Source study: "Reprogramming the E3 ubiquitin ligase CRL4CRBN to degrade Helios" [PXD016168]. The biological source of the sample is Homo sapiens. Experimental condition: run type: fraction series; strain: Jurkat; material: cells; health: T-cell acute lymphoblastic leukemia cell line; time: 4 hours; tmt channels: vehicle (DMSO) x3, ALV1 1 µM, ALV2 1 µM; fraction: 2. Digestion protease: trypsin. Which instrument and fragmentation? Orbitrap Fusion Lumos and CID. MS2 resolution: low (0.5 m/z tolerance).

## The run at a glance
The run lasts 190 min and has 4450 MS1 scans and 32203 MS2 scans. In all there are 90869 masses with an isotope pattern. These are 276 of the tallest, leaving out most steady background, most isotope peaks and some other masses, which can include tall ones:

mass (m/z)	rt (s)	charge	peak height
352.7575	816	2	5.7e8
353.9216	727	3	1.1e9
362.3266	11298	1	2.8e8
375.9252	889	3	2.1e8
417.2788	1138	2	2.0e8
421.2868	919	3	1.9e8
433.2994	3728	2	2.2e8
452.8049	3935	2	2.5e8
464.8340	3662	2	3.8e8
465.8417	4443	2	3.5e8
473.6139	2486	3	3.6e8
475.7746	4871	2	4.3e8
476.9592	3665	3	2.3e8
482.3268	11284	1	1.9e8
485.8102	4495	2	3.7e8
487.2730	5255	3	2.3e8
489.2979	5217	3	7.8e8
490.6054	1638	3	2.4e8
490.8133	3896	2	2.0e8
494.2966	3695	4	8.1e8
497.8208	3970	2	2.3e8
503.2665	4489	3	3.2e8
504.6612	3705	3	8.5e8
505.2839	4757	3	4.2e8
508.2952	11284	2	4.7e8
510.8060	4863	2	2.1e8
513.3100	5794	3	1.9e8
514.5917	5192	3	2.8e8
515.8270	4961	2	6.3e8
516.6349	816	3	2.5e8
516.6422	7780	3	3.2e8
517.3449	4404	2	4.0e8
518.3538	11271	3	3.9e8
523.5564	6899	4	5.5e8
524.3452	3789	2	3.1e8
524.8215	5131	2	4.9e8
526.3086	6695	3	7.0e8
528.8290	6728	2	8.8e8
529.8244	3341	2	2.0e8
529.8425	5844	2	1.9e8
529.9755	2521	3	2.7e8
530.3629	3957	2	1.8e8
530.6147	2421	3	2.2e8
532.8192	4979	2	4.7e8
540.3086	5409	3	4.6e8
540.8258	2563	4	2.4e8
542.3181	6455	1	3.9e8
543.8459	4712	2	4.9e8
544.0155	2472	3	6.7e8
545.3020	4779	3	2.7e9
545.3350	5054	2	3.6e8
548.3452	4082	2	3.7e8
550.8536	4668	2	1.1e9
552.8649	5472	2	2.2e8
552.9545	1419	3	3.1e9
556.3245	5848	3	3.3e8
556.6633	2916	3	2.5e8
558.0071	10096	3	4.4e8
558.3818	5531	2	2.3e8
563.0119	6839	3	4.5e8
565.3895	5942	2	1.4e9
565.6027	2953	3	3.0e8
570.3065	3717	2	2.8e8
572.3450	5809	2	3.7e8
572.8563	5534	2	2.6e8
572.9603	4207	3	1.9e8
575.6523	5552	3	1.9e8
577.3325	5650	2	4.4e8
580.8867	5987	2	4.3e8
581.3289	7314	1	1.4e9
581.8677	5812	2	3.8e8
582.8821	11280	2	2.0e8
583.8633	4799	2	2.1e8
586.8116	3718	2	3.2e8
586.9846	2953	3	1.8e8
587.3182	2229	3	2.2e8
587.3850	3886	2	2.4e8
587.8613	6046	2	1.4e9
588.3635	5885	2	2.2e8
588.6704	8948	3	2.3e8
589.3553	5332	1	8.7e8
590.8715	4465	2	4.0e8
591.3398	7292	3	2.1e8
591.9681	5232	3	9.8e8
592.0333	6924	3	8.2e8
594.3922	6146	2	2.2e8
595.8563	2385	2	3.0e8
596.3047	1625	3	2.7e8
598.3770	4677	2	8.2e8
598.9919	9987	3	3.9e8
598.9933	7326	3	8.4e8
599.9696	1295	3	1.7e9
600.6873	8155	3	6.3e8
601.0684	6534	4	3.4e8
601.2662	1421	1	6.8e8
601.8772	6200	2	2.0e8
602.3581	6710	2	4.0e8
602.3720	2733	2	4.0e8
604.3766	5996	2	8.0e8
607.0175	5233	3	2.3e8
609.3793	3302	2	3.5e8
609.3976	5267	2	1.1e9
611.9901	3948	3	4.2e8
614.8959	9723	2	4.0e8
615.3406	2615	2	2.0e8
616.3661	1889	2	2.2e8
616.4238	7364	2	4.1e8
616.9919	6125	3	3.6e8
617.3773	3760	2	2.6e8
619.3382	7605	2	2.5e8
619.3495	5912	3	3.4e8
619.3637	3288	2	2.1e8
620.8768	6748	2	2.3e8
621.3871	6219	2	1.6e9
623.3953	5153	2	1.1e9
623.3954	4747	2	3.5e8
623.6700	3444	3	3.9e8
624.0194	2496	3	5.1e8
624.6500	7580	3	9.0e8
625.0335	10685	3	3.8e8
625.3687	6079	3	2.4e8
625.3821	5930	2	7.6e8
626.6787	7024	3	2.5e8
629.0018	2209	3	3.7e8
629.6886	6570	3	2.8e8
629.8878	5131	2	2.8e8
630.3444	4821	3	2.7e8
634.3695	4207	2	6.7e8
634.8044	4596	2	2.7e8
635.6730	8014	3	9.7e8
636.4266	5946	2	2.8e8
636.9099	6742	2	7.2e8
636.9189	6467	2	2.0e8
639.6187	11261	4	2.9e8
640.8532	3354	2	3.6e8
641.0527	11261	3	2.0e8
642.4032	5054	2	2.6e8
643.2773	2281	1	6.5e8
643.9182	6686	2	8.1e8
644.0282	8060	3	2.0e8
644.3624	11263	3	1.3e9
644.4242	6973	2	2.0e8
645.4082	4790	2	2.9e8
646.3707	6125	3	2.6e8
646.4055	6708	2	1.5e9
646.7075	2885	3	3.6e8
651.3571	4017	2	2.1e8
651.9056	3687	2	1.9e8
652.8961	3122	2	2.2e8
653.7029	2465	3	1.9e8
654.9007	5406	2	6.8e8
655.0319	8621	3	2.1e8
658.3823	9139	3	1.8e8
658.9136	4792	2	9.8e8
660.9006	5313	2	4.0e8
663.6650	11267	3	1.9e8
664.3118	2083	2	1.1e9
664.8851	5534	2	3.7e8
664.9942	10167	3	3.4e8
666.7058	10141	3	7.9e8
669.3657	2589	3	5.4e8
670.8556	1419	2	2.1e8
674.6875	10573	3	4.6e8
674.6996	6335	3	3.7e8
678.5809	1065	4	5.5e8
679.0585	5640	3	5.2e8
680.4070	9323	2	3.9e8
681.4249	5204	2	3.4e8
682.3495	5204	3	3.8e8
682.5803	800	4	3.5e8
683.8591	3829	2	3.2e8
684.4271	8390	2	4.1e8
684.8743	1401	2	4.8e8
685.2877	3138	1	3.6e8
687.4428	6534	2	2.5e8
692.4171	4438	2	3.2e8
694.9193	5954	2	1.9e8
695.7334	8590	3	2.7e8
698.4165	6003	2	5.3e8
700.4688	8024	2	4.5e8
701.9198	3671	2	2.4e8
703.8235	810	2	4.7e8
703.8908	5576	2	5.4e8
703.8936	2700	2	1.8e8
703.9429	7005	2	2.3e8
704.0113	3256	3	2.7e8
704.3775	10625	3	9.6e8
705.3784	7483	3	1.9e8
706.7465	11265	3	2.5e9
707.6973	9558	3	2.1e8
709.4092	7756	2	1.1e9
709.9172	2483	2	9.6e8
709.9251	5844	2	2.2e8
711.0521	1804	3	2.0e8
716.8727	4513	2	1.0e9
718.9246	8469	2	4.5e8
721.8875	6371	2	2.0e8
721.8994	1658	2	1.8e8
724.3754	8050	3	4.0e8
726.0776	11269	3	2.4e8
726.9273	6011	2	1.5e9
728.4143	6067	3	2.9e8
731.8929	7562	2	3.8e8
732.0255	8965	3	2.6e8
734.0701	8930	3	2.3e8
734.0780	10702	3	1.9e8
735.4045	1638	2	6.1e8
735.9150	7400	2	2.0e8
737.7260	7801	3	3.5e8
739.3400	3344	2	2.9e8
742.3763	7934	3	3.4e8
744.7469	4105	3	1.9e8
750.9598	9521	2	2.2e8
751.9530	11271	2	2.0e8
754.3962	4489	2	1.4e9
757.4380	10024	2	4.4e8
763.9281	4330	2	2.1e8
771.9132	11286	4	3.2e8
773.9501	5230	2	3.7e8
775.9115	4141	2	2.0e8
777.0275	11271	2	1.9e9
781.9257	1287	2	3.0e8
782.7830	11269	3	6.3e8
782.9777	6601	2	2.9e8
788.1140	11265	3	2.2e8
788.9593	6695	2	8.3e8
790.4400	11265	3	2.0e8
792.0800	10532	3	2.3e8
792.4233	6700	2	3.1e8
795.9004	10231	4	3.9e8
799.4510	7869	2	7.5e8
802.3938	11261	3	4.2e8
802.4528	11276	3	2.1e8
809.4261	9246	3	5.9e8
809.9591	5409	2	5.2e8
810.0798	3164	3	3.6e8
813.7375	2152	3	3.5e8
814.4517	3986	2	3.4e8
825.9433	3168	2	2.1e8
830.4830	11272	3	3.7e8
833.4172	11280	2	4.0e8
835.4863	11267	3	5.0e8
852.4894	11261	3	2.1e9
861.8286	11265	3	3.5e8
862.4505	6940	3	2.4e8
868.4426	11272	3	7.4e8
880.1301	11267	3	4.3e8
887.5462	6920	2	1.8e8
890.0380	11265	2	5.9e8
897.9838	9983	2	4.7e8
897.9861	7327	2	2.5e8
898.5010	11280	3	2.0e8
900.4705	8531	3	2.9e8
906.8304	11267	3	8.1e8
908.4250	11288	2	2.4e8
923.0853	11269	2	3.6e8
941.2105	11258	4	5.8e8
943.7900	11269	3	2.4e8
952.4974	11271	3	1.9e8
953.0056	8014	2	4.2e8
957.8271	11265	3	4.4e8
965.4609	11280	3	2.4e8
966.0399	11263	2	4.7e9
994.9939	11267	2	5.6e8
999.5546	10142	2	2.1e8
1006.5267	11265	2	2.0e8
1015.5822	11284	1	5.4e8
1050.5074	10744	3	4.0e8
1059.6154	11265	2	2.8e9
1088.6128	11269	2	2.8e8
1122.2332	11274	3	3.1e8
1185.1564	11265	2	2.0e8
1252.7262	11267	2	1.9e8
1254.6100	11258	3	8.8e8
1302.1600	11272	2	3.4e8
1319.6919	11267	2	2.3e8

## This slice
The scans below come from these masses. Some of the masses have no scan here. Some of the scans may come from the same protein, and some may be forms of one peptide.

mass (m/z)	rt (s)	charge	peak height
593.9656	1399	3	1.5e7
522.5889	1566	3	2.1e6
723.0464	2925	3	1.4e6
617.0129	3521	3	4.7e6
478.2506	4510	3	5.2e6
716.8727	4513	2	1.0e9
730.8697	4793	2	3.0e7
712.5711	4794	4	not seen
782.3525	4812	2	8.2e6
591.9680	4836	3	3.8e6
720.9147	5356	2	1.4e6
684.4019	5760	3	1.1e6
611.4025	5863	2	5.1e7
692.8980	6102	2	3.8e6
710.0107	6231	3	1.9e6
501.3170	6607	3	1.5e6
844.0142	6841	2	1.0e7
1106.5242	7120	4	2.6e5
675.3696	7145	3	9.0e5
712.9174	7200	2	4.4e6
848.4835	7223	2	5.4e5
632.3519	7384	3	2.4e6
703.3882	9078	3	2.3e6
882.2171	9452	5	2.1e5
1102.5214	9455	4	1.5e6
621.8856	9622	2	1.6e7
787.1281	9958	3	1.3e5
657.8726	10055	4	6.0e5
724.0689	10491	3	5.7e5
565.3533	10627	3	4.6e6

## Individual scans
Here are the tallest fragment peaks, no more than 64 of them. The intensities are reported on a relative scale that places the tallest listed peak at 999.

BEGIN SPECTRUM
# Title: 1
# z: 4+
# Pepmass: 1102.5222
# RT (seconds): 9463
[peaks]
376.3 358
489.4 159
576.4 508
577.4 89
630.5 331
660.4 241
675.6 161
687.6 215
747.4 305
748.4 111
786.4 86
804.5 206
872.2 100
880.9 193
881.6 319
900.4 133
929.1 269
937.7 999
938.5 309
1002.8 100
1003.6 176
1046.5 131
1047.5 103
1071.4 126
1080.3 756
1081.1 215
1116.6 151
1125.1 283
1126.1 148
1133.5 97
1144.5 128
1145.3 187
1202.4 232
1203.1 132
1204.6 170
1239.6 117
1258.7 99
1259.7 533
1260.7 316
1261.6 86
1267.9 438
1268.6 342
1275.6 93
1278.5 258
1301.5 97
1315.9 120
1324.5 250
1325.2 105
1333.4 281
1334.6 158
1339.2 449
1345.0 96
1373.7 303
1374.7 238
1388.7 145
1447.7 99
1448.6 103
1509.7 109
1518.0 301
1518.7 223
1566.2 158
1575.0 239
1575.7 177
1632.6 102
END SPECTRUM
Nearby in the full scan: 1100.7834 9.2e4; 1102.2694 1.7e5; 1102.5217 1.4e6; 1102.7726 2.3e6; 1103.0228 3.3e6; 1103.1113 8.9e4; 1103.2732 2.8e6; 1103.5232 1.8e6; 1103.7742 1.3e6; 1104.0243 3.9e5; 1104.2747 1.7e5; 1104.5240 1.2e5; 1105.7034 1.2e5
Peak labels:
mz,ion
376.3,y(1)+
489.4,y(2)+
576.4,y(3)+
577.4,y(3)+ iso1
630.5,y(9)++
660.4,b(4)+
675.6,y(4)+
687.6,y(10)++
747.4,b(5)+
748.4,b(5)+ iso1
804.5,y(5)+
937.7,y(14)++ or b(16)++
1046.5,b(8)+
1047.5,b(8)+ iso1
1080.3,y(17)++
1125.1,b(19)++
1133.5,b(9)+
1144.5,y(18)++
1202.4,y(19)++
1204.6,b(10)+
1258.7,b(22)-H2O++ or y(20)-H2O++
1259.7,y(9)+
1260.7,y(9)+ iso1
1267.9,y(20)++ or b(22)++
1324.5,y(21)++
1373.7,y(10)+
1374.7,y(10)+ iso1
1447.7,b(12)+
1448.6,b(12)+ iso1
1518.0,b(26)++
1575.0,b(27)++
1632.6,b(14)+
Peptide: (+229.16)-MAVESPSDSAENGQQIMDEPMGEEEINPQTEEVSIK(+229.16) (near certain)
Source protein: Ribosomal protein S6 kinase alpha-3 (RPS6KA3, P51812)

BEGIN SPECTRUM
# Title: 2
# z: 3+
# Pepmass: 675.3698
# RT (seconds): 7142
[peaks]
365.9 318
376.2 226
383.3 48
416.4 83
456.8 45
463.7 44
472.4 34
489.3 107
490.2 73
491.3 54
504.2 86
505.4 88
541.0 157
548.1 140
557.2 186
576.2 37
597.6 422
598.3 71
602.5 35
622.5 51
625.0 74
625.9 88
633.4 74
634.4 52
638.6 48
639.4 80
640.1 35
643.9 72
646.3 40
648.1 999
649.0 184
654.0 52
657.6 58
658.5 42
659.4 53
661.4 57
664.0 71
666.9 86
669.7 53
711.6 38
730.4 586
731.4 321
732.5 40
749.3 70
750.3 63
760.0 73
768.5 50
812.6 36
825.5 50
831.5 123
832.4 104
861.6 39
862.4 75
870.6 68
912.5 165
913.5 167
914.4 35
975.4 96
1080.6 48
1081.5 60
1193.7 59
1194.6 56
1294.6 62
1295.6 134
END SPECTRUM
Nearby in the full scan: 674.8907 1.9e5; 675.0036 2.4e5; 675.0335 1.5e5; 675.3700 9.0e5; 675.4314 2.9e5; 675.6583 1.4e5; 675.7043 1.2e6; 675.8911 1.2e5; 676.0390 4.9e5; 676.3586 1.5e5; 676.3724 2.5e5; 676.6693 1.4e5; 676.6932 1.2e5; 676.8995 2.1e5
Peak labels:
mz,ion
365.9,y(4)++
376.2,y(1)+
416.4,y(5)++
504.2,y(2)+
505.4,b(6)++
541.0,b(7)++
557.2,y(8)++
597.6,b(8)++
633.4,y(3)+
648.1,b(9)++
730.4,y(4)+
731.4,y(4)+ iso1
749.3,b(4)+
831.5,y(5)+
912.5,b(5)+
1080.6,b(7)+
1193.7,b(8)+
1194.6,b(8)+ iso1
1294.6,b(9)+
Peptide: (+229.16)-MPYQYPALTPEQK(+229.16) (near certain)
Source protein: Fructose-bisphosphate aldolase A (ALDOA, P04075)

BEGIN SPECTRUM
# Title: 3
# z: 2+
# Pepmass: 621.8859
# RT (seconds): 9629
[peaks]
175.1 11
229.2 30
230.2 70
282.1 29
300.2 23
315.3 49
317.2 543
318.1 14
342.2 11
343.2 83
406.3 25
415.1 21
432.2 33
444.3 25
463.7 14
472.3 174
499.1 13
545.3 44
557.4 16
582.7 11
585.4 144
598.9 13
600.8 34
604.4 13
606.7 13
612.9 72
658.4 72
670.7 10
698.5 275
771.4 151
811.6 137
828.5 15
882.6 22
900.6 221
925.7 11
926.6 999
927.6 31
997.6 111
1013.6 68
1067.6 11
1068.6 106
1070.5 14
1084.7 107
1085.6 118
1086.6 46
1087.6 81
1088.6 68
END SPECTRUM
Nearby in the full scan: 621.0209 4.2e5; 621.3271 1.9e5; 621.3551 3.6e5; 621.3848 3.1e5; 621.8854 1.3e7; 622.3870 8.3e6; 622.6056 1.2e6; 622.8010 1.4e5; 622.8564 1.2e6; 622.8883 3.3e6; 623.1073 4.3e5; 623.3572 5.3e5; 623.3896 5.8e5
Peak labels:
mz,ion
175.1,y(1)+
229.2,y(2)-NH3+
300.2,y(3)-NH3+
315.3,a(1)+
317.2,y(3)+
343.2,b(1)+
415.1,y(4)-NH3+
432.2,y(4)+
444.3,a(2)+
472.3,b(2)+
545.3,y(5)+
557.4,a(3)+
585.4,b(3)+
612.9,precursor-H2O++
658.4,y(6)+
698.5,b(4)+
771.4,y(7)+
811.6,b(5)+
882.6,y(8)-H2O+
900.6,y(8)+
926.6,b(6)+
927.6,b(6)+ iso1
997.6,b(7)+
1068.6,b(8)+
Peptide: (+229.16)-IELLIDAAR (near certain)
Source protein: Interferon regulatory factor 2-binding protein 1 (IRF2BP1, Q8IU81)

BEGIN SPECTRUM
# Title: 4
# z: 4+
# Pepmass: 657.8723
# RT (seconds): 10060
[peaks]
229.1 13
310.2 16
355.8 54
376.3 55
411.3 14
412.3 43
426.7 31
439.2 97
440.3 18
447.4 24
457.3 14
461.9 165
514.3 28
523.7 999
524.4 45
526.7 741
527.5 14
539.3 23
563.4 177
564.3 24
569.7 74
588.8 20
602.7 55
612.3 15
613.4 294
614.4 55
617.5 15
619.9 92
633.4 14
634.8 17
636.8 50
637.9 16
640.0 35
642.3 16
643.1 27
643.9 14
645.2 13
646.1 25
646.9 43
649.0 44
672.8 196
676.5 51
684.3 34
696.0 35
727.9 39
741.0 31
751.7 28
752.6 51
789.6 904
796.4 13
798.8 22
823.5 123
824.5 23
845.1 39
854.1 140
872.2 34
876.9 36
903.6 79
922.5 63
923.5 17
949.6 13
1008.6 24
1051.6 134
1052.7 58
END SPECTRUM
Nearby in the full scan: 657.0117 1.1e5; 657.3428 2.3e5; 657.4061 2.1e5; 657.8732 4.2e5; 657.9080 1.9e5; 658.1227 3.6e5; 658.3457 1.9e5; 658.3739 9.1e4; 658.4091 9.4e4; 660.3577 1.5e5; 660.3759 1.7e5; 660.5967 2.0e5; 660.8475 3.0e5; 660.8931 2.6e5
Peak labels:
mz,ion
376.3,y(1)+
461.9,b(7)++
514.3,b(3)+
526.7,y(12)+++
563.4,y(8)++
613.4,b(4)+
614.4,b(4)+ iso1
619.9,y(9)++
672.8,y(16)+++
676.5,y(10)++
696.0,b(11)++
741.0,y(11)++
752.6,b(12)++
789.6,y(12)++
823.5,b(6)+
824.5,b(6)+ iso1
854.1,y(13)++
903.6,y(14)++
922.5,b(7)+
923.5,b(7)+ iso1
1008.6,y(16)++
1051.6,b(8)+
1052.7,b(8)+ iso1
Peptide: (+229.16)-NGIVPIVEPEILPDGDHDLK(+229.16) (near certain)
Source protein: Fructose-bisphosphate aldolase A (ALDOA, P04075) (or a close relative)

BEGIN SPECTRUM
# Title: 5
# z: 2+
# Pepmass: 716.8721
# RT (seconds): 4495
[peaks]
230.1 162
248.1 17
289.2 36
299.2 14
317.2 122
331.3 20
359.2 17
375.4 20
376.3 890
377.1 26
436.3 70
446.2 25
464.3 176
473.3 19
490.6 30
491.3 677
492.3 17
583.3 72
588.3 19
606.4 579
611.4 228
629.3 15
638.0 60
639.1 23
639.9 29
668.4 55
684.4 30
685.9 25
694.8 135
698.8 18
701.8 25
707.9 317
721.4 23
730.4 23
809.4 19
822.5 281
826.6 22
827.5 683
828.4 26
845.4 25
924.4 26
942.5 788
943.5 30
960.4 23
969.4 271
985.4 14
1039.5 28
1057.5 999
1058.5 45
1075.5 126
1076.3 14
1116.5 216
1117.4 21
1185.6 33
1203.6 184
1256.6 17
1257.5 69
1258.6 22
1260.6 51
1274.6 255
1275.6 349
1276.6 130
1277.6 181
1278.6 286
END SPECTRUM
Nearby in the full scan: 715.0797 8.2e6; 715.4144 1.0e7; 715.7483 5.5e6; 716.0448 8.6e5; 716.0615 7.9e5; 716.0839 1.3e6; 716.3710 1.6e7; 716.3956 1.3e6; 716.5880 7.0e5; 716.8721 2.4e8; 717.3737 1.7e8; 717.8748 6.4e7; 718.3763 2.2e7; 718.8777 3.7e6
Peak labels:
mz,ion
289.2,a(1)+
317.2,b(1)+
376.3,y(1)+
436.3,a(2)+
446.2,b(2)-H2O+
464.3,b(2)+
473.3,y(2)-H2O+
491.3,y(2)+
492.3,y(2)+ iso1
583.3,a(3)+
588.3,y(3)-H2O+
606.4,y(3)+
611.4,b(3)+
684.4,a(4)+
707.9,precursor-H2O++
721.4,y(4)+
809.4,b(5)-H2O+
822.5,y(5)+
827.5,b(5)+
828.4,b(5)+ iso1
924.4,b(6)-H2O+
942.5,b(6)+
943.5,b(6)+ iso1
969.4,y(6)+
1039.5,b(7)-H2O+
1057.5,b(7)+
1058.5,b(7)+ iso1
1116.5,y(7)+
1117.4,y(7)+ iso1
Peptide: (+229.16)-SFFTDDDK(+229.16) (near certain)
Source protein: Rho GDP-dissociation inhibitor 2 (ARHGDIB, P52566)

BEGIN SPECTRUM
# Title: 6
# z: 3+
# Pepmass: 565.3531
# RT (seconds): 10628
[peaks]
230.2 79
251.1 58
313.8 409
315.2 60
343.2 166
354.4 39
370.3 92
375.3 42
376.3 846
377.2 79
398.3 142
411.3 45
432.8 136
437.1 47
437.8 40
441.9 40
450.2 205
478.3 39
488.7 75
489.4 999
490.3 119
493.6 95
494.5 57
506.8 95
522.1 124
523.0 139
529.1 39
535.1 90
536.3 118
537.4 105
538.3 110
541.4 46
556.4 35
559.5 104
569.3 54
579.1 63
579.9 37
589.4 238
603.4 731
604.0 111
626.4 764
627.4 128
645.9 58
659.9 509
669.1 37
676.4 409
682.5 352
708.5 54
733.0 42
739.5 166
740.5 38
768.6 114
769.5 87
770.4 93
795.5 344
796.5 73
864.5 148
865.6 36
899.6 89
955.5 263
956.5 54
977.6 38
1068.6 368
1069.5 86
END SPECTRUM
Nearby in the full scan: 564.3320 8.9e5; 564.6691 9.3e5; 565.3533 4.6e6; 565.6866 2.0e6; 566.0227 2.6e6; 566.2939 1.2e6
Peak labels:
mz,ion
313.8,y(3)++
315.2,a(1)+
343.2,b(1)+
370.3,y(4)++
376.3,y(1)+
377.2,y(1)+ iso1
398.3,b(5)++
450.2,y(5)++
478.3,b(6)++
489.4,y(2)+
490.3,y(2)+ iso1
506.8,y(6)++
535.1,b(7)++
541.4,a(3)+
559.5,precursor-H2O+++
569.3,b(3)+
603.4,b(8)++
626.4,y(3)+
627.4,y(3)+ iso1
659.9,b(9)++
676.4,y(9)++
682.5,b(4)+
739.5,y(4)+
740.5,y(4)+ iso1
795.5,b(5)+
796.5,b(5)+ iso1
899.6,y(5)+
955.5,b(6)+
956.5,b(6)+ iso1
1068.6,b(7)+
1069.5,b(7)+ iso1
Peptide: (+229.16)-LPEILC(+57.02)IHLK(+229.16) (near certain)
Source protein: Ubiquitin carboxyl-terminal hydrolase 20 (USP20, Q9Y2K6)

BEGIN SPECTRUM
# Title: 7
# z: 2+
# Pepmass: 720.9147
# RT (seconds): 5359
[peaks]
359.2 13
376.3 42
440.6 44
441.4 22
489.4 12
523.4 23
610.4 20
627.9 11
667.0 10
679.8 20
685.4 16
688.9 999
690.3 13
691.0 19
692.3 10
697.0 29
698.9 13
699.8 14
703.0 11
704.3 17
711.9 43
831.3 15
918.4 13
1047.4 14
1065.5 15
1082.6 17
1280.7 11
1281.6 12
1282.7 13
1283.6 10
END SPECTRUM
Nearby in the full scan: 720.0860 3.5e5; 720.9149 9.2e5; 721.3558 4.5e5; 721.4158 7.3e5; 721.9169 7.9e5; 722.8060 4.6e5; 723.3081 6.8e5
Peak labels:
mz,ion
376.3,y(1)+
489.4,y(2)+
692.3,b(4)+
711.9,precursor-H2O++
Peptide: (+229.16)-ETMTM(+15.99)ILK(+229.16) (likely) / (+229.16)-ETM(+15.99)TMILK(+229.16) (long shot)
The site of the modification is ambiguous.
Source protein: Ribosomal protein S6 kinase alpha-3 (RPS6KA3, P51812)

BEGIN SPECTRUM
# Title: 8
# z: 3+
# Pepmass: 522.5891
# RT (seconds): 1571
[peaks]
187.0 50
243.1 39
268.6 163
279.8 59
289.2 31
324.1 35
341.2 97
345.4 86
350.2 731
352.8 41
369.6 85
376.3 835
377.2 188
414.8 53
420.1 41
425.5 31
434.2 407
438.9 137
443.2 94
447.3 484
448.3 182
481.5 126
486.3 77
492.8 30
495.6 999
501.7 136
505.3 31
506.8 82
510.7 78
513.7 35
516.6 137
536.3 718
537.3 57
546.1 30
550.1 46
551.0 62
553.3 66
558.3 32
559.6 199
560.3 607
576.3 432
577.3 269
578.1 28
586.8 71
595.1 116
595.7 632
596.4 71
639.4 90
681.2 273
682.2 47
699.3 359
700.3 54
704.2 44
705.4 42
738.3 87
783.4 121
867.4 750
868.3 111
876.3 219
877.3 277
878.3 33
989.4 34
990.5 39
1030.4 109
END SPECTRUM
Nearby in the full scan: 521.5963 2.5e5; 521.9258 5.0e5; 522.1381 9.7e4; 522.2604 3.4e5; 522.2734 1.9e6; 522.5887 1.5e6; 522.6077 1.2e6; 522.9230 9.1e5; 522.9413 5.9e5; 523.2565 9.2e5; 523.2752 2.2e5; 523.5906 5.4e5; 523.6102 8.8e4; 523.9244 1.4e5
Peak labels:
mz,ion
268.6,y(2)++
341.2,b(3)++ or y(3)-H2O++
350.2,y(3)++
369.6,b(4)++
376.3,y(1)+
377.2,y(1)+ iso1
414.8,y(4)++
434.2,b(5)++
443.2,y(5)++
506.8,b(6)-H2O++
516.6,precursor-H2O+++
536.3,y(2)+
537.3,y(2)+ iso1
553.3,b(2)+
586.8,b(7)-H2O++
595.7,b(7)++
681.2,b(3)+
682.2,b(3)+ iso1
699.3,y(3)+
700.3,y(3)+ iso1
738.3,b(4)+
867.4,b(5)+
868.3,b(5)+ iso1
1030.4,b(6)+
Peptide: (+229.16)-C(+57.02)YQGEYC(+57.02)K(+229.16) (near certain)
Source protein: Zinc finger CCCH domain-containing protein 8 (ZC3H8, Q8N5P1)

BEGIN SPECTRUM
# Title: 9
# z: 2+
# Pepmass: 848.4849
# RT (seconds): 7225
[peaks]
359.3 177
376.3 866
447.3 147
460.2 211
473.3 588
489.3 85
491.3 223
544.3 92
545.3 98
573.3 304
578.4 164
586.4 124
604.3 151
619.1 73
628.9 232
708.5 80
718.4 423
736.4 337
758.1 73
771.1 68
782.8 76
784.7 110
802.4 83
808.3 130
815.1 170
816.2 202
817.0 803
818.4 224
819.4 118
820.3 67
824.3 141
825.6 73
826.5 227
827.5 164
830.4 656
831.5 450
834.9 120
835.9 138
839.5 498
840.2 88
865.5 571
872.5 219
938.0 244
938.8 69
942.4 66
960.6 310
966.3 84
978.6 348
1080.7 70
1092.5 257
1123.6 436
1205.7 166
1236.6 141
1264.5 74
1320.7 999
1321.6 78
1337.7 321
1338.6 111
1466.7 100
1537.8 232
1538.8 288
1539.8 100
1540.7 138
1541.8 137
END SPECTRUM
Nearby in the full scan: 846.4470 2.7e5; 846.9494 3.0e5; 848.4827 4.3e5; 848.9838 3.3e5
Peak labels:
mz,ion
359.3,b(1)+ or y(1)-NH3+
376.3,y(1)+
460.2,b(2)+
473.3,y(2)-H2O+
491.3,y(2)+
545.3,a(3)+
573.3,b(3)+
586.4,y(3)-H2O+
604.3,y(3)+
619.1,y(8)++
708.5,a(4)+
718.4,y(4)+
736.4,b(4)+
831.5,y(5)+
839.5,precursor-H2O++
865.5,b(5)+
942.4,y(6)-H2O+
960.6,y(6)+
978.6,b(6)+
1092.5,b(7)+
1123.6,y(7)+
1205.7,b(8)+
1236.6,y(8)+
1320.7,b(9)+
1321.6,b(9)+ iso1
1337.7,y(9)+
1338.6,y(9)+ iso1
Peptide: (+229.16)-ETLYEINIDK(+229.16) (near certain)
Source protein: Ceramide kinase (CERK, Q8TCT0)

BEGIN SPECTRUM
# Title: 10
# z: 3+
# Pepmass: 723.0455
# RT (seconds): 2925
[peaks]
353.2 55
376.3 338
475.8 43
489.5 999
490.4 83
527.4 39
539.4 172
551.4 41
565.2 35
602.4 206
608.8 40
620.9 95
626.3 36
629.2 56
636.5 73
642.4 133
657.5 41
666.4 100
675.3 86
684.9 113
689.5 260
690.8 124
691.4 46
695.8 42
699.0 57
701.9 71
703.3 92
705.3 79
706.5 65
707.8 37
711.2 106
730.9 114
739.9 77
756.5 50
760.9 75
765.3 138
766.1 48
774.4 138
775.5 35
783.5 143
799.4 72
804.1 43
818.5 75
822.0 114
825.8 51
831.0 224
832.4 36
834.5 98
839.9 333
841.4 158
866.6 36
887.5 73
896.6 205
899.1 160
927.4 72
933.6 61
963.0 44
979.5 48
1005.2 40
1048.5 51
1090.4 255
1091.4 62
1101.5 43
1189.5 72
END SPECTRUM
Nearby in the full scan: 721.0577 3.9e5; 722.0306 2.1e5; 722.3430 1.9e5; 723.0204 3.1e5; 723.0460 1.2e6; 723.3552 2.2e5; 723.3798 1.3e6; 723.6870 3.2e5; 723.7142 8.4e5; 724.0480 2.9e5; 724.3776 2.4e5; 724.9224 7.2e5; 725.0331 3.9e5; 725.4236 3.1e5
Peak labels:
mz,ion
353.2,b(3)-H2O+
376.3,y(1)+
489.5,y(2)+
490.4,y(2)+ iso1
602.4,y(3)+
629.2,b(5)-H2O+
642.4,y(12)+++
666.4,b(9)-H2O++
675.3,b(9)++
689.5,y(4)+
703.3,y(8)++
730.9,b(10)-H2O++
739.9,b(10)++
760.9,y(9)++
774.4,b(11)-H2O++
783.5,b(11)++
818.5,y(5)+
831.0,b(12)-H2O++
834.5,y(10)++
839.9,b(12)++
896.6,b(13)++
899.1,y(11)++
933.6,y(6)+
963.0,y(12)++
1048.5,y(7)+
Peptide: ELQEM(+15.99)DK(+229.16)DDESLIK(+229.16) (near certain)
Source protein: Rho GDP-dissociation inhibitor 2 (ARHGDIB, P52566)

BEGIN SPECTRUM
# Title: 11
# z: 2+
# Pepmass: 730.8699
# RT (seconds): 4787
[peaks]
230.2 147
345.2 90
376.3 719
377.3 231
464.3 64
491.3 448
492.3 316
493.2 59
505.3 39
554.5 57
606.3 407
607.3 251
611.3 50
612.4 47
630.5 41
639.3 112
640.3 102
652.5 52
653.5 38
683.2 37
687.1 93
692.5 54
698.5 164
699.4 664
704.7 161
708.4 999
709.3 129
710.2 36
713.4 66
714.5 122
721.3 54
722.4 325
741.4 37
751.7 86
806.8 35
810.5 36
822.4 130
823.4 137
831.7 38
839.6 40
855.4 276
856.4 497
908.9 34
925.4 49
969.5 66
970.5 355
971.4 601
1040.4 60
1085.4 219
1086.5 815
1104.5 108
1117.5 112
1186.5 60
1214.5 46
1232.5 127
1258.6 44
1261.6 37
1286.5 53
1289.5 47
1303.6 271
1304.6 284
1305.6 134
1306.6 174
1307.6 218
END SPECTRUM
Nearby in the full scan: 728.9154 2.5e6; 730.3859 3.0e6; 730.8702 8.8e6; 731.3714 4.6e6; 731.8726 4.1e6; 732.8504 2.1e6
Relative to scan 5, this peptide measures about 28.00 Da heavier. The peaks in common include that scan's y(1)+, y(2)+, y(3)+, y(4)+, y(5)+ and y(6)+. Shifted by that mass: scan 5's b(1)+ to 345.2, b(3)+ to 639.3, b(5)+ to 855.4, b(6)+ to 970.5, b(7)+ to 1085.4.
Peak labels:
mz,ion
345.2,b(1)+
376.3,y(1)+
377.3,y(1)+ iso1
464.3,a(2)+
491.3,y(2)+
606.3,y(3)+
611.3,a(3)+
639.3,b(3)+
721.3,y(4)+
822.4,y(5)+
855.4,b(5)+
969.5,y(6)+
970.5,b(6)+
1085.4,b(7)+
Peptide: (+229.16)-S(+27.99)FFTDDDK(+229.16) (very likely)
Source protein: Rho GDP-dissociation inhibitor 2 (ARHGDIB, P52566)

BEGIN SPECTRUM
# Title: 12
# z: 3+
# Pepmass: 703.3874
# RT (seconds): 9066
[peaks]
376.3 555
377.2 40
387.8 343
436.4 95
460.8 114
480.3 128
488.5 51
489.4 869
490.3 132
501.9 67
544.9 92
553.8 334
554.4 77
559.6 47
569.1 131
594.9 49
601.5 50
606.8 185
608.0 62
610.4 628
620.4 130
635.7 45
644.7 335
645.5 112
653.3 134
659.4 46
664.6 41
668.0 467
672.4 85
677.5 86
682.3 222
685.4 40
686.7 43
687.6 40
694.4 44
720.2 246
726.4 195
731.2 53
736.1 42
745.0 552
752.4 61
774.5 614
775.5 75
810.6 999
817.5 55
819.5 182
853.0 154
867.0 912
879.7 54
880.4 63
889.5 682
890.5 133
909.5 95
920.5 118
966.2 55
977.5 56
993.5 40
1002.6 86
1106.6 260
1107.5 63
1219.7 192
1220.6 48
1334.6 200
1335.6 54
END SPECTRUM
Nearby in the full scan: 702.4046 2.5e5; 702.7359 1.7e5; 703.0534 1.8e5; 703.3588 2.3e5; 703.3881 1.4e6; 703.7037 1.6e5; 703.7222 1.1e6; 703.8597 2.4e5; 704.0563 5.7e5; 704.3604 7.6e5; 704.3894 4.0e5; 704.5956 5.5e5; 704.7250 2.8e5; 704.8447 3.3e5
Peak labels:
mz,ion
376.3,y(1)+
377.2,y(1)+ iso1
387.8,y(5)++
460.8,b(7)++
480.3,b(8)-H2O++
489.4,y(2)+
490.3,y(2)+ iso1
501.9,y(7)++
544.9,b(9)-H2O++
553.8,b(9)++
594.9,y(9)++
610.4,b(10)++
620.4,y(3)+
668.0,b(11)++
672.4,b(5)+
677.5,y(4)+
745.0,b(13)++
774.5,y(5)+
775.5,y(5)+ iso1
810.6,b(14)++
819.5,b(6)+
867.0,b(15)++
889.5,y(6)+
920.5,b(7)+
977.5,b(8)+
1002.6,y(7)+
1106.6,b(9)+
1107.5,b(9)+ iso1
1219.7,b(10)+
1220.6,b(10)+ iso1
1334.6,b(11)+
1335.6,b(11)+ iso1
Peptide: (+229.16)-VTNGAFTGEIS(+27.99)PGMIK(+229.16) (very likely)
Source protein: Triosephosphate isomerase (TPI1, P60174)

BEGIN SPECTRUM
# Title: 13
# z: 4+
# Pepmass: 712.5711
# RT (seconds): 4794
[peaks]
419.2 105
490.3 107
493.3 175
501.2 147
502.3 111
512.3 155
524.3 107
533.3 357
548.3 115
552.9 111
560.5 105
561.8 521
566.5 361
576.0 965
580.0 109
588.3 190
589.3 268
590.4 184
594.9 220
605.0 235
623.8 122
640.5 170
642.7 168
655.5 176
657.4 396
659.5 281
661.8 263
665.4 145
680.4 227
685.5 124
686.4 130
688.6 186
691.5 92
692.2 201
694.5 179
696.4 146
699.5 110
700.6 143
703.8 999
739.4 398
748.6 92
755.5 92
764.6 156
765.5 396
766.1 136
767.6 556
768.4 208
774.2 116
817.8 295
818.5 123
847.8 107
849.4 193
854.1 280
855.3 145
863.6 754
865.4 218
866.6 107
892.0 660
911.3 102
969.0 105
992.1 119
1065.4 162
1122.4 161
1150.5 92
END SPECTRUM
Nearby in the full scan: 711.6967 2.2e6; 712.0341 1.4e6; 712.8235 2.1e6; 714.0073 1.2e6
Peak labels: no ion series assigned
Peptide: unknown

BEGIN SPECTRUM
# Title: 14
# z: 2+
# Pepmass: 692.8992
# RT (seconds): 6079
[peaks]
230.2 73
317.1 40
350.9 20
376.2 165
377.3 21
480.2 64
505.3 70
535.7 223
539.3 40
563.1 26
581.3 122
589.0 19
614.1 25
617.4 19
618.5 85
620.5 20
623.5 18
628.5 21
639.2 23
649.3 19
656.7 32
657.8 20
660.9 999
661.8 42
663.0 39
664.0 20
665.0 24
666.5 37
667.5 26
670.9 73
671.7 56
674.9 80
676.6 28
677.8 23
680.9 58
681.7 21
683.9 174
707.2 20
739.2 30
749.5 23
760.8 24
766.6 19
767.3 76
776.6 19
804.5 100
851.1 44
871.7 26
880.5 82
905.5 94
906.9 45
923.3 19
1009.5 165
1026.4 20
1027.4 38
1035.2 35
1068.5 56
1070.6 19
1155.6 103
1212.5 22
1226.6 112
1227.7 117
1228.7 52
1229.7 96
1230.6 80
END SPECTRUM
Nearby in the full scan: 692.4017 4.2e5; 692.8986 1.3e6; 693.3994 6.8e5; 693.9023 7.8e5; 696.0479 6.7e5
Peak labels:
mz,ion
317.1,b(1)+
376.2,y(1)+
377.3,y(1)+ iso1
480.2,b(2)+
505.3,y(2)+
581.3,b(3)+
618.5,y(3)+
683.9,precursor-H2O++
767.3,b(4)+
804.5,y(4)+
880.5,b(5)+
905.5,y(5)+
1009.5,b(6)+
1068.5,y(6)+
Peptide: (+229.16)-SYTWLEK(+229.16) (near certain)
Source protein: Distal membrane-arm assembly complex protein 2 (DMAC2, Q9NW81)

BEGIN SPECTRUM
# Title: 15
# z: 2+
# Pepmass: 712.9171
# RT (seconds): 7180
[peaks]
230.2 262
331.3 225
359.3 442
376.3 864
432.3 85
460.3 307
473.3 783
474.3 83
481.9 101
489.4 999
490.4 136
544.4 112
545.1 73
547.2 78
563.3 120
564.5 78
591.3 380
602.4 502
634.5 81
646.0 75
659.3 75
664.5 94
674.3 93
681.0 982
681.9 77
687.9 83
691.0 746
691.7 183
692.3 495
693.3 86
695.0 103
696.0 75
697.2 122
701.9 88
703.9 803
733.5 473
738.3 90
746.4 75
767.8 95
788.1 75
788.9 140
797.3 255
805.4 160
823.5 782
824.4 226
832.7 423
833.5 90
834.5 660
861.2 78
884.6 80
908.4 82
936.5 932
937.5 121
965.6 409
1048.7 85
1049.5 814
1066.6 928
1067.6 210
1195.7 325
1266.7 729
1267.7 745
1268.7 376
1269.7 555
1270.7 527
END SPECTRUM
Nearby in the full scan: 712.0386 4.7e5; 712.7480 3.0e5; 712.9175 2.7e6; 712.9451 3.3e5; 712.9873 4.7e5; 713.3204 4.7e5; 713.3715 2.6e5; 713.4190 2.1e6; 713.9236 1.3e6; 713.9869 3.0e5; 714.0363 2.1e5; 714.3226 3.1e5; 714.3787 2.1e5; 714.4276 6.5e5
Peak labels:
mz,ion
331.3,a(1)+
359.3,b(1)+
376.3,y(1)+
432.3,a(2)+
460.3,b(2)+
489.4,y(2)+
490.4,y(2)+ iso1
563.3,a(3)+
591.3,b(3)+
602.4,y(3)+
674.3,b(4)-H2O+
692.3,b(4)+
693.3,b(4)+ iso1
703.9,precursor-H2O++
733.5,y(4)+
805.4,b(5)-H2O+
823.5,b(5)+
824.4,b(5)+ iso1
834.5,y(5)+
936.5,b(6)+
937.5,b(6)+ iso1
965.6,y(6)+
1048.7,y(7)-H2O+
1049.5,b(7)+
1066.6,y(7)+
1067.6,y(7)+ iso1
Peptide: (+229.16)-ETMTMILK(+229.16) (near certain)
Source protein: Ribosomal protein S6 kinase alpha-3 (RPS6KA3, P51812)

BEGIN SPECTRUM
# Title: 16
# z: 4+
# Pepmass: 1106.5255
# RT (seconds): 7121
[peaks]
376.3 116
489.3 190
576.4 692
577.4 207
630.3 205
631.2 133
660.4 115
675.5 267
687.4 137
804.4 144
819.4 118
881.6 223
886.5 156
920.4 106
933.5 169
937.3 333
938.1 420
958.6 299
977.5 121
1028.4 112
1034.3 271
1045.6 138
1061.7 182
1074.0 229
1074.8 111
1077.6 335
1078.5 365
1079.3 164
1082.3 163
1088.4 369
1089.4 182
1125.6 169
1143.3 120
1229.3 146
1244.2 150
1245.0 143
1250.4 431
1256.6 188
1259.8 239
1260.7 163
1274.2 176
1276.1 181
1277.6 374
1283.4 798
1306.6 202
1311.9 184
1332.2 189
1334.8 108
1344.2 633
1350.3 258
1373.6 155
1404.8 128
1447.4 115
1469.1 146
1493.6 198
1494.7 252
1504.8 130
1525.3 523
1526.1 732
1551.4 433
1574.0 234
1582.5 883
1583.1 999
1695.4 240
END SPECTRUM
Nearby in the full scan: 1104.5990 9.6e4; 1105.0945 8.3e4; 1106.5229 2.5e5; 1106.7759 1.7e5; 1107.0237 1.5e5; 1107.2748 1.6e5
Relative to scan 1, this peptide measures about 16.01 Da heavier. Shared peaks include scan 1's y(2)+, y(3)+, y(4)+, y(5)+, y(9)+, y(9)++, y(10)+ and y(10)++. Moved by the same mass, divided by the ion's charge: that scan's b(26)++ to 1526.1, b(27)++ to 1583.1, y(17)++ to 1088.4, y(21)++ to 1332.2.
Peak labels:
mz,ion
376.3,y(1)+
489.3,y(2)+
576.4,y(3)+
577.4,y(3)+ iso1
630.3,y(9)++
660.4,b(4)+
675.5,y(4)+
687.4,y(10)++
804.4,y(5)+
933.5,y(6)+
1028.4,b(8)-H2O+
1088.4,y(17)++
1259.8,y(9)+
1260.7,y(9)+ iso1
1332.2,y(21)++
1373.6,y(10)+
1404.8,b(24)++
1469.1,b(25)++
1504.8,b(13)+
1526.1,b(26)++
1583.1,b(27)++
1695.4,b(29)++
Peptide: (+229.16)-MAVESPSDSAENGQQIMDEPM(+15.99)GEEEINPQTEEVSIK(+229.16) (toss-up) / (+229.16)-MAVESPSDSAENGQQIM(+15.99)DEPMGEEEINPQTEEVSIK(+229.16) (long shot)
The site of the modification is ambiguous.
Source protein: Ribosomal protein S6 kinase alpha-3 (RPS6KA3, P51812)

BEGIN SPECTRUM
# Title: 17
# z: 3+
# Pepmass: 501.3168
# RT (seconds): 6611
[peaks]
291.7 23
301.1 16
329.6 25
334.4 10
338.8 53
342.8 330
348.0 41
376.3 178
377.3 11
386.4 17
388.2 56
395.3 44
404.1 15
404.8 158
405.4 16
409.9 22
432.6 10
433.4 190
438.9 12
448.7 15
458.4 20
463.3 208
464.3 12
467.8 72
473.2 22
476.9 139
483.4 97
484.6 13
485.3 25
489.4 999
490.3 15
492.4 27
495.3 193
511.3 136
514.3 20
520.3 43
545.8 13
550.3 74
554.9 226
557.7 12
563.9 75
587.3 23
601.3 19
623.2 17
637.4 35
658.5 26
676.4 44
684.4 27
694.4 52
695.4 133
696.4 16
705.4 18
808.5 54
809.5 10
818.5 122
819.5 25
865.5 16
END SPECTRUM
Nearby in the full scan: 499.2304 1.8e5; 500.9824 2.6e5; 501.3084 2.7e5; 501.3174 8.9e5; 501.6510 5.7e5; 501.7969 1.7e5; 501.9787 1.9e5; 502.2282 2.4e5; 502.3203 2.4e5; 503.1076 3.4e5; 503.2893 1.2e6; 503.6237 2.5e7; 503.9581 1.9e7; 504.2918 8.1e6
Peak labels:
mz,ion
376.3,y(1)+
377.3,y(1)+ iso1
433.4,b(7)++
463.3,y(2)+
464.3,y(2)+ iso1
467.8,b(8)-H2O++
476.9,b(8)++
485.3,b(3)+
495.3,precursor-H2O+++
511.3,b(9)-H2O++
520.3,b(9)++
550.3,y(3)+
554.9,b(10)-H2O++
563.9,b(10)++
637.4,y(4)+
676.4,y(5)-H2O+
694.4,y(5)+
695.4,b(5)+
696.4,b(5)+ iso1
808.5,b(6)+
809.5,b(6)+ iso1
Peptide: (+229.16)-LAAPLLGSSSK(+229.16) (near certain)
Source protein: Ubiquitin carboxyl-terminal hydrolase 20 (USP20, Q9Y2K6)

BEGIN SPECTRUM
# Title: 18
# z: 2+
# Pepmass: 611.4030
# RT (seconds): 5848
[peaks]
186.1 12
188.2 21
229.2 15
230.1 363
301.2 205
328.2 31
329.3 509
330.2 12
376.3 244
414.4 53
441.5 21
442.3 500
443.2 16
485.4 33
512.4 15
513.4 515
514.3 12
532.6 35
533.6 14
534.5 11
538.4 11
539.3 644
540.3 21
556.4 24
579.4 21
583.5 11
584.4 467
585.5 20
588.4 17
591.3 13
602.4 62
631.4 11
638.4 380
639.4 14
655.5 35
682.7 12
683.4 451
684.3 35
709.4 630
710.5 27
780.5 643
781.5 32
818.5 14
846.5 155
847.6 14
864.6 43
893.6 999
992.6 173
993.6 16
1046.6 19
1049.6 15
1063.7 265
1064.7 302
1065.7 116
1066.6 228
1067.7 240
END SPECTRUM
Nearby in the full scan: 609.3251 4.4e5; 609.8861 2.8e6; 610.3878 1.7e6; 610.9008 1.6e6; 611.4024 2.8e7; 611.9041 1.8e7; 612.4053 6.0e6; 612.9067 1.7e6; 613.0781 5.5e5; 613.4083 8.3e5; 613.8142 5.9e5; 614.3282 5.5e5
Peak labels:
mz,ion
301.2,a(1)+
329.3,b(1)+
376.3,y(1)+
414.4,a(2)+
442.3,b(2)+
443.2,b(2)+ iso1
485.4,a(3)+
513.4,b(3)+
514.3,b(3)+ iso1
539.3,y(2)+
540.3,y(2)+ iso1
556.4,a(4)+
584.4,b(4)+
585.5,b(4)+ iso1
602.4,precursor-H2O++
638.4,y(3)+
639.4,y(3)+ iso1
655.5,a(5)+
683.4,b(5)+
684.3,b(5)+ iso1
709.4,y(4)+
710.5,y(4)+ iso1
780.5,y(5)+
781.5,y(5)+ iso1
846.5,b(6)+
847.6,b(6)+ iso1
893.6,y(6)+
Peptide: (+229.16)-VLAAVYK(+229.16) (near certain)
Source protein: Fructose-bisphosphate aldolase A (ALDOA, P04075) (or a close relative)

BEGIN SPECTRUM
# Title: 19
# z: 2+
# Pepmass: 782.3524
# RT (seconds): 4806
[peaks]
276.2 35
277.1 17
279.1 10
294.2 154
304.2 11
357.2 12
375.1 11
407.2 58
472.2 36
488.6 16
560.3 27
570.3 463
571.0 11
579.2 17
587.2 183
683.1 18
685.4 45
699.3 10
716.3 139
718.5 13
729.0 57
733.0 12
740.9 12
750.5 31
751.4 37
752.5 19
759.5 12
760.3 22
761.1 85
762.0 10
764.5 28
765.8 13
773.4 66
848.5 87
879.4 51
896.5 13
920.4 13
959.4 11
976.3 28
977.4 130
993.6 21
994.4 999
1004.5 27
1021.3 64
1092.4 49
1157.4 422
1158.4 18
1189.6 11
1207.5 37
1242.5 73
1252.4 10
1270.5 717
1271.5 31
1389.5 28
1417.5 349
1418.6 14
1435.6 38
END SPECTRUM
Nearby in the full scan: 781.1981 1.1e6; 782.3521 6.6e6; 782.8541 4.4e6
Peak labels: no ion series assigned
Peptide: no reliable match

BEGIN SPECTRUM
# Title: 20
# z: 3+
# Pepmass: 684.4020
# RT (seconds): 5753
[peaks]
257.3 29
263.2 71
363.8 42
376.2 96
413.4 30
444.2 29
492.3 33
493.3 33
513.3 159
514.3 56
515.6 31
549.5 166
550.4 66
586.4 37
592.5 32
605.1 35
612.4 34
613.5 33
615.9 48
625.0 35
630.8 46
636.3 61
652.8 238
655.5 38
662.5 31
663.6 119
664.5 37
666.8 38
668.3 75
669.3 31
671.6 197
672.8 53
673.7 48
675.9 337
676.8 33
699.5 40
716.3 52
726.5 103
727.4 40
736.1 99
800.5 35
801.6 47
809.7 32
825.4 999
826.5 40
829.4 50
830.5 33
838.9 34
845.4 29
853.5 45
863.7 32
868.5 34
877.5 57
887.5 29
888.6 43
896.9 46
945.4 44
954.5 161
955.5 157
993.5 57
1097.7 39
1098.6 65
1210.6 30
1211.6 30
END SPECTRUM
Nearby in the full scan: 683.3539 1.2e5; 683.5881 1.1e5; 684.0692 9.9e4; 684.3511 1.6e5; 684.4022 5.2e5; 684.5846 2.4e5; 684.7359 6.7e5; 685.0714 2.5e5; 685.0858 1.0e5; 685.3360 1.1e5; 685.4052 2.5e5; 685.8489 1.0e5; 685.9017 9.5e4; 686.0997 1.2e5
Peak labels:
mz,ion
376.2,y(1)+
444.2,y(6)++
513.3,y(2)+
514.3,y(2)+ iso1
549.5,y(8)++
612.4,y(3)+
655.5,b(4)+
663.6,y(10)++
699.5,y(4)+
726.5,b(5)+
727.4,b(5)+ iso1
800.5,y(5)+
825.4,b(6)+
826.5,b(6)+ iso1
887.5,y(6)+
954.5,b(7)+
1097.7,y(8)+
Peptide: (+229.16)-SPLQAVEPISTSVHK(+229.16) (near certain)
Source protein: Cytoplasmic dynein 2 intermediate chain 1 (DYNC2I1, Q8WVS4)

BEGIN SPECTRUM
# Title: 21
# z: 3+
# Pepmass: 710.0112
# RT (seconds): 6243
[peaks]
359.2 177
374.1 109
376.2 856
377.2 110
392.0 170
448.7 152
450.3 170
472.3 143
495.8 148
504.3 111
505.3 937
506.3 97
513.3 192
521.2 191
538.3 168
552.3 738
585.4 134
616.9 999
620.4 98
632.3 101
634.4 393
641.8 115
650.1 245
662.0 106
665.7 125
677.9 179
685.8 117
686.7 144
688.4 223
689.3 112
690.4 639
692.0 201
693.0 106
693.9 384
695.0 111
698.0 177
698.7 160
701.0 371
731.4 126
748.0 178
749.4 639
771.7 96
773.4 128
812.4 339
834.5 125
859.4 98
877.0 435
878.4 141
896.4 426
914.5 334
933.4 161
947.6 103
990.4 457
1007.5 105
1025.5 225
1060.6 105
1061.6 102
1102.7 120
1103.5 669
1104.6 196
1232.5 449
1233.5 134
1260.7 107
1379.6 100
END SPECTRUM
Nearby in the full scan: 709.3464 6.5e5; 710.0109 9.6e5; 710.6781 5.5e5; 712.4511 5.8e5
Peak labels:
mz,ion
359.2,b(1)+
376.2,y(1)+
377.2,y(1)+ iso1
448.7,y(5)++
472.3,b(2)+
495.8,b(7)++
505.3,y(2)+
506.3,y(2)+ iso1
513.3,y(6)++
552.3,b(8)++
616.9,b(9)++
634.4,y(3)+
690.4,b(10)++
731.4,y(4)-H2O+
748.0,b(11)++
749.4,y(4)+
773.4,b(5)+
812.4,b(12)++
877.0,b(13)++
878.4,y(5)-H2O+
896.4,y(5)+
933.4,b(6)+
990.4,b(7)+
1007.5,y(6)-H2O+
1025.5,y(6)+
1103.5,b(8)+
1104.6,b(8)+ iso1
1232.5,b(9)+
1233.5,b(9)+ iso1
1379.6,b(10)+
Peptide: (+229.16)-ELGS(+27.99)EC(+57.02)GIEFDEEK(+229.16) (very likely)
Source protein: Dolichyl-diphosphooligosaccharide--protein glycosyltransferase 48 kDa subunit (DDOST, P39656)

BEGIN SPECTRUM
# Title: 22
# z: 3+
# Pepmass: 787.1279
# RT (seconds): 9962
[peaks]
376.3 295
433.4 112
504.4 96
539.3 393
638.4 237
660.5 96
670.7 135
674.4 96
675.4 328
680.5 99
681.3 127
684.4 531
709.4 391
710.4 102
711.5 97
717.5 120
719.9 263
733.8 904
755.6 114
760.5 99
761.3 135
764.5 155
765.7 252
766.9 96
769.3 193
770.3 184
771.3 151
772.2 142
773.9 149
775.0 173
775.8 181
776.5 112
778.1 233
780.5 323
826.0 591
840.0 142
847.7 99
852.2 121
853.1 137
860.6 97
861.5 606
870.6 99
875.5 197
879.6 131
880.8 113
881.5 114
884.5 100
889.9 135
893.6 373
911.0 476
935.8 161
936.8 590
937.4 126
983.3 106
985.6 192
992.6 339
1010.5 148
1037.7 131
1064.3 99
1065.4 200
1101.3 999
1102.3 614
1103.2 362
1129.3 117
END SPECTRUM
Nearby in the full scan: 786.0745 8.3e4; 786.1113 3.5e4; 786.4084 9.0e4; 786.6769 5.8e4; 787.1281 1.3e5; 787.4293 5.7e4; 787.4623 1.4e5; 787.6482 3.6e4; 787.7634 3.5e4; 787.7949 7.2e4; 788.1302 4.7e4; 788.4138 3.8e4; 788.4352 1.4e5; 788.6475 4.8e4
Against scan 18, this peptide measures about 1137.57 Da heavier. The peaks in common include scan 18's y(1)+, y(2)+, y(3)+, y(4)+, y(5)+ and y(6)+.
Peak labels:
mz,ion
376.3,y(1)+
539.3,y(2)+
638.4,y(3)+
675.4,y(8)++
681.3,b(3)+
684.4,b(7)++
709.4,y(4)+
710.4,y(4)+ iso1
733.8,b(8)++
780.5,y(5)+
826.0,b(10)++
840.0,y(11)++
861.5,b(11)++
881.5,b(5)+
893.6,y(6)+
911.0,b(12)++
985.6,y(13)++
992.6,y(7)+ or b(13)++
1010.5,b(6)+
Peptide: (+229.16)-C(+57.02)QYVTEK(+229.16)VLAAVYK(+229.16) (near certain)
Source protein: Fructose-bisphosphate aldolase A (ALDOA, P04075) (or a close relative)

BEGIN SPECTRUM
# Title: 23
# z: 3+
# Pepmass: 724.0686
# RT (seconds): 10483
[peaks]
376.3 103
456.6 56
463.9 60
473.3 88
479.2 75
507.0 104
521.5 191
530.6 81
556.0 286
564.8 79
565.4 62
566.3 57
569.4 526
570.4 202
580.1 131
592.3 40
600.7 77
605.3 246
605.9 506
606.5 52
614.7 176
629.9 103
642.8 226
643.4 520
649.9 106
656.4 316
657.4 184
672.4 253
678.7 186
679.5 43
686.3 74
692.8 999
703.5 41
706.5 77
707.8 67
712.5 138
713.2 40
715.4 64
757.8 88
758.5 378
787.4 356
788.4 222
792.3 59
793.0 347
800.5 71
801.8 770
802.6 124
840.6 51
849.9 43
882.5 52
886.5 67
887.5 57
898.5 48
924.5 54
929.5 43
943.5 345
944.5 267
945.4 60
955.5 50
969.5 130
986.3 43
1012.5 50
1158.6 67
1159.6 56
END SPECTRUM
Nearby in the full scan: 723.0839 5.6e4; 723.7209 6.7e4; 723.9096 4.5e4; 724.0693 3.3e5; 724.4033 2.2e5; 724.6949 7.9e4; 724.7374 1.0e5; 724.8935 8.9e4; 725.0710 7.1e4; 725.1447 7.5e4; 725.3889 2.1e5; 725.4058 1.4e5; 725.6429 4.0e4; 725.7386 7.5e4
Peak labels:
mz,ion
521.5,b(7)++
569.4,y(5)+
570.4,y(5)+ iso1
605.3,b(9)-H2O++
614.7,b(9)++
642.8,b(10)++
656.4,y(6)+
672.4,y(13)++
692.8,b(11)++
757.8,b(12)++
787.4,y(7)+
788.4,y(7)+ iso1
801.8,b(13)++
886.5,y(8)+
943.5,y(9)+
Peptide: (+229.16)-LLHSFVDSVGVMSPPLSR (near certain)
Source protein: Sterol regulatory element-binding protein 2 (SREBF2, Q12772)

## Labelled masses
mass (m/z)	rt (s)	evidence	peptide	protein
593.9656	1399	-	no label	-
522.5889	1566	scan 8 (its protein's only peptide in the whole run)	(+229.16)-C(+57.02)YQGEYC(+57.02)K(+229.16)	ZC3H8 (rests on one peptide)
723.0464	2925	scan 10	ELQEM(+15.99)DK(+229.16)DDESLIK(+229.16)	ARHGDIB
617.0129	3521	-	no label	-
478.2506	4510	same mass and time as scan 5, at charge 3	(+229.16)-SFFTDDDK(+229.16)	ARHGDIB
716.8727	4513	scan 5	(+229.16)-SFFTDDDK(+229.16)	ARHGDIB
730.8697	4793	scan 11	(+229.16)-S(+27.99)FFTDDDK(+229.16)	ARHGDIB
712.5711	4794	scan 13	no label	-
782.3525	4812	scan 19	no label	-
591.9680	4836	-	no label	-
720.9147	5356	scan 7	(+229.16)-ETMTM(+15.99)ILK(+229.16) (site uncertain)	RPS6KA3
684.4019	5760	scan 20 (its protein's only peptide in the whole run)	(+229.16)-SPLQAVEPISTSVHK(+229.16)	DYNC2I1 (rests on one peptide)
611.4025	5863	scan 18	(+229.16)-VLAAVYK(+229.16)	ALDOA (or a close relative)
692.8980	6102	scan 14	(+229.16)-SYTWLEK(+229.16)	DMAC2
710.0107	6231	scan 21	(+229.16)-ELGS(+27.99)EC(+57.02)GIEFDEEK(+229.16)	DDOST
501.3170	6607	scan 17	(+229.16)-LAAPLLGSSSK(+229.16)	USP20
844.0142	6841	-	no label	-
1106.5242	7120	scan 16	(+229.16)-MAVESPSDSAENGQQIMDEPM(+15.99)GEEEINPQTEEVSIK(+229.16) (site uncertain)	RPS6KA3
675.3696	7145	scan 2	(+229.16)-MPYQYPALTPEQK(+229.16)	ALDOA
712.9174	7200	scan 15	(+229.16)-ETMTMILK(+229.16)	RPS6KA3
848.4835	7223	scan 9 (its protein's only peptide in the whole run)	(+229.16)-ETLYEINIDK(+229.16)	CERK (rests on one peptide)
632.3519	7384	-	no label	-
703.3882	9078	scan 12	(+229.16)-VTNGAFTGEIS(+27.99)PGMIK(+229.16)	TPI1
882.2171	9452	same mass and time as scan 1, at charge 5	(+229.16)-MAVESPSDSAENGQQIMDEPMGEEEINPQTEEVSIK(+229.16)	RPS6KA3
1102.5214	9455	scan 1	(+229.16)-MAVESPSDSAENGQQIMDEPMGEEEINPQTEEVSIK(+229.16)	RPS6KA3
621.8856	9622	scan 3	(+229.16)-IELLIDAAR	IRF2BP1
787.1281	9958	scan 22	(+229.16)-C(+57.02)QYVTEK(+229.16)VLAAVYK(+229.16)	ALDOA (or a close relative)
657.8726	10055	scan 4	(+229.16)-NGIVPIVEPEILPDGDHDLK(+229.16)	ALDOA (or a close relative)
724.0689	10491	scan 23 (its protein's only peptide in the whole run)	(+229.16)-LLHSFVDSVGVMSPPLSR	SREBF2 (rests on one peptide)
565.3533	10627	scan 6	(+229.16)-LPEILC(+57.02)IHLK(+229.16)	USP20

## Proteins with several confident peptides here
- Scans 1, 7, 15 and 16: 2 peptides of Ribosomal protein S6 kinase alpha-3 (RPS6KA3, P51812). These scans cover residues 13-48 and 275-282 of its 740 residues.
- Scans 2, 4, 18 and 22: 4 peptides of Fructose-bisphosphate aldolase A (ALDOA, P04075). These scans cover residues 1-13, 181-200 and 202-215 of its 364 residues. 3 of the peptides could also come from a close relative.
- Scans 5, 10 and 11: 2 peptides of Rho GDP-dissociation inhibitor 2 (ARHGDIB, P52566). These scans cover residues 34-47 and 176-183 of its 201 residues.
- Scans 6 and 17: 2 peptides of Ubiquitin carboxyl-terminal hydrolase 20 (USP20, Q9Y2K6). These scans cover residues 96-106 and 578-587 of its 914 residues.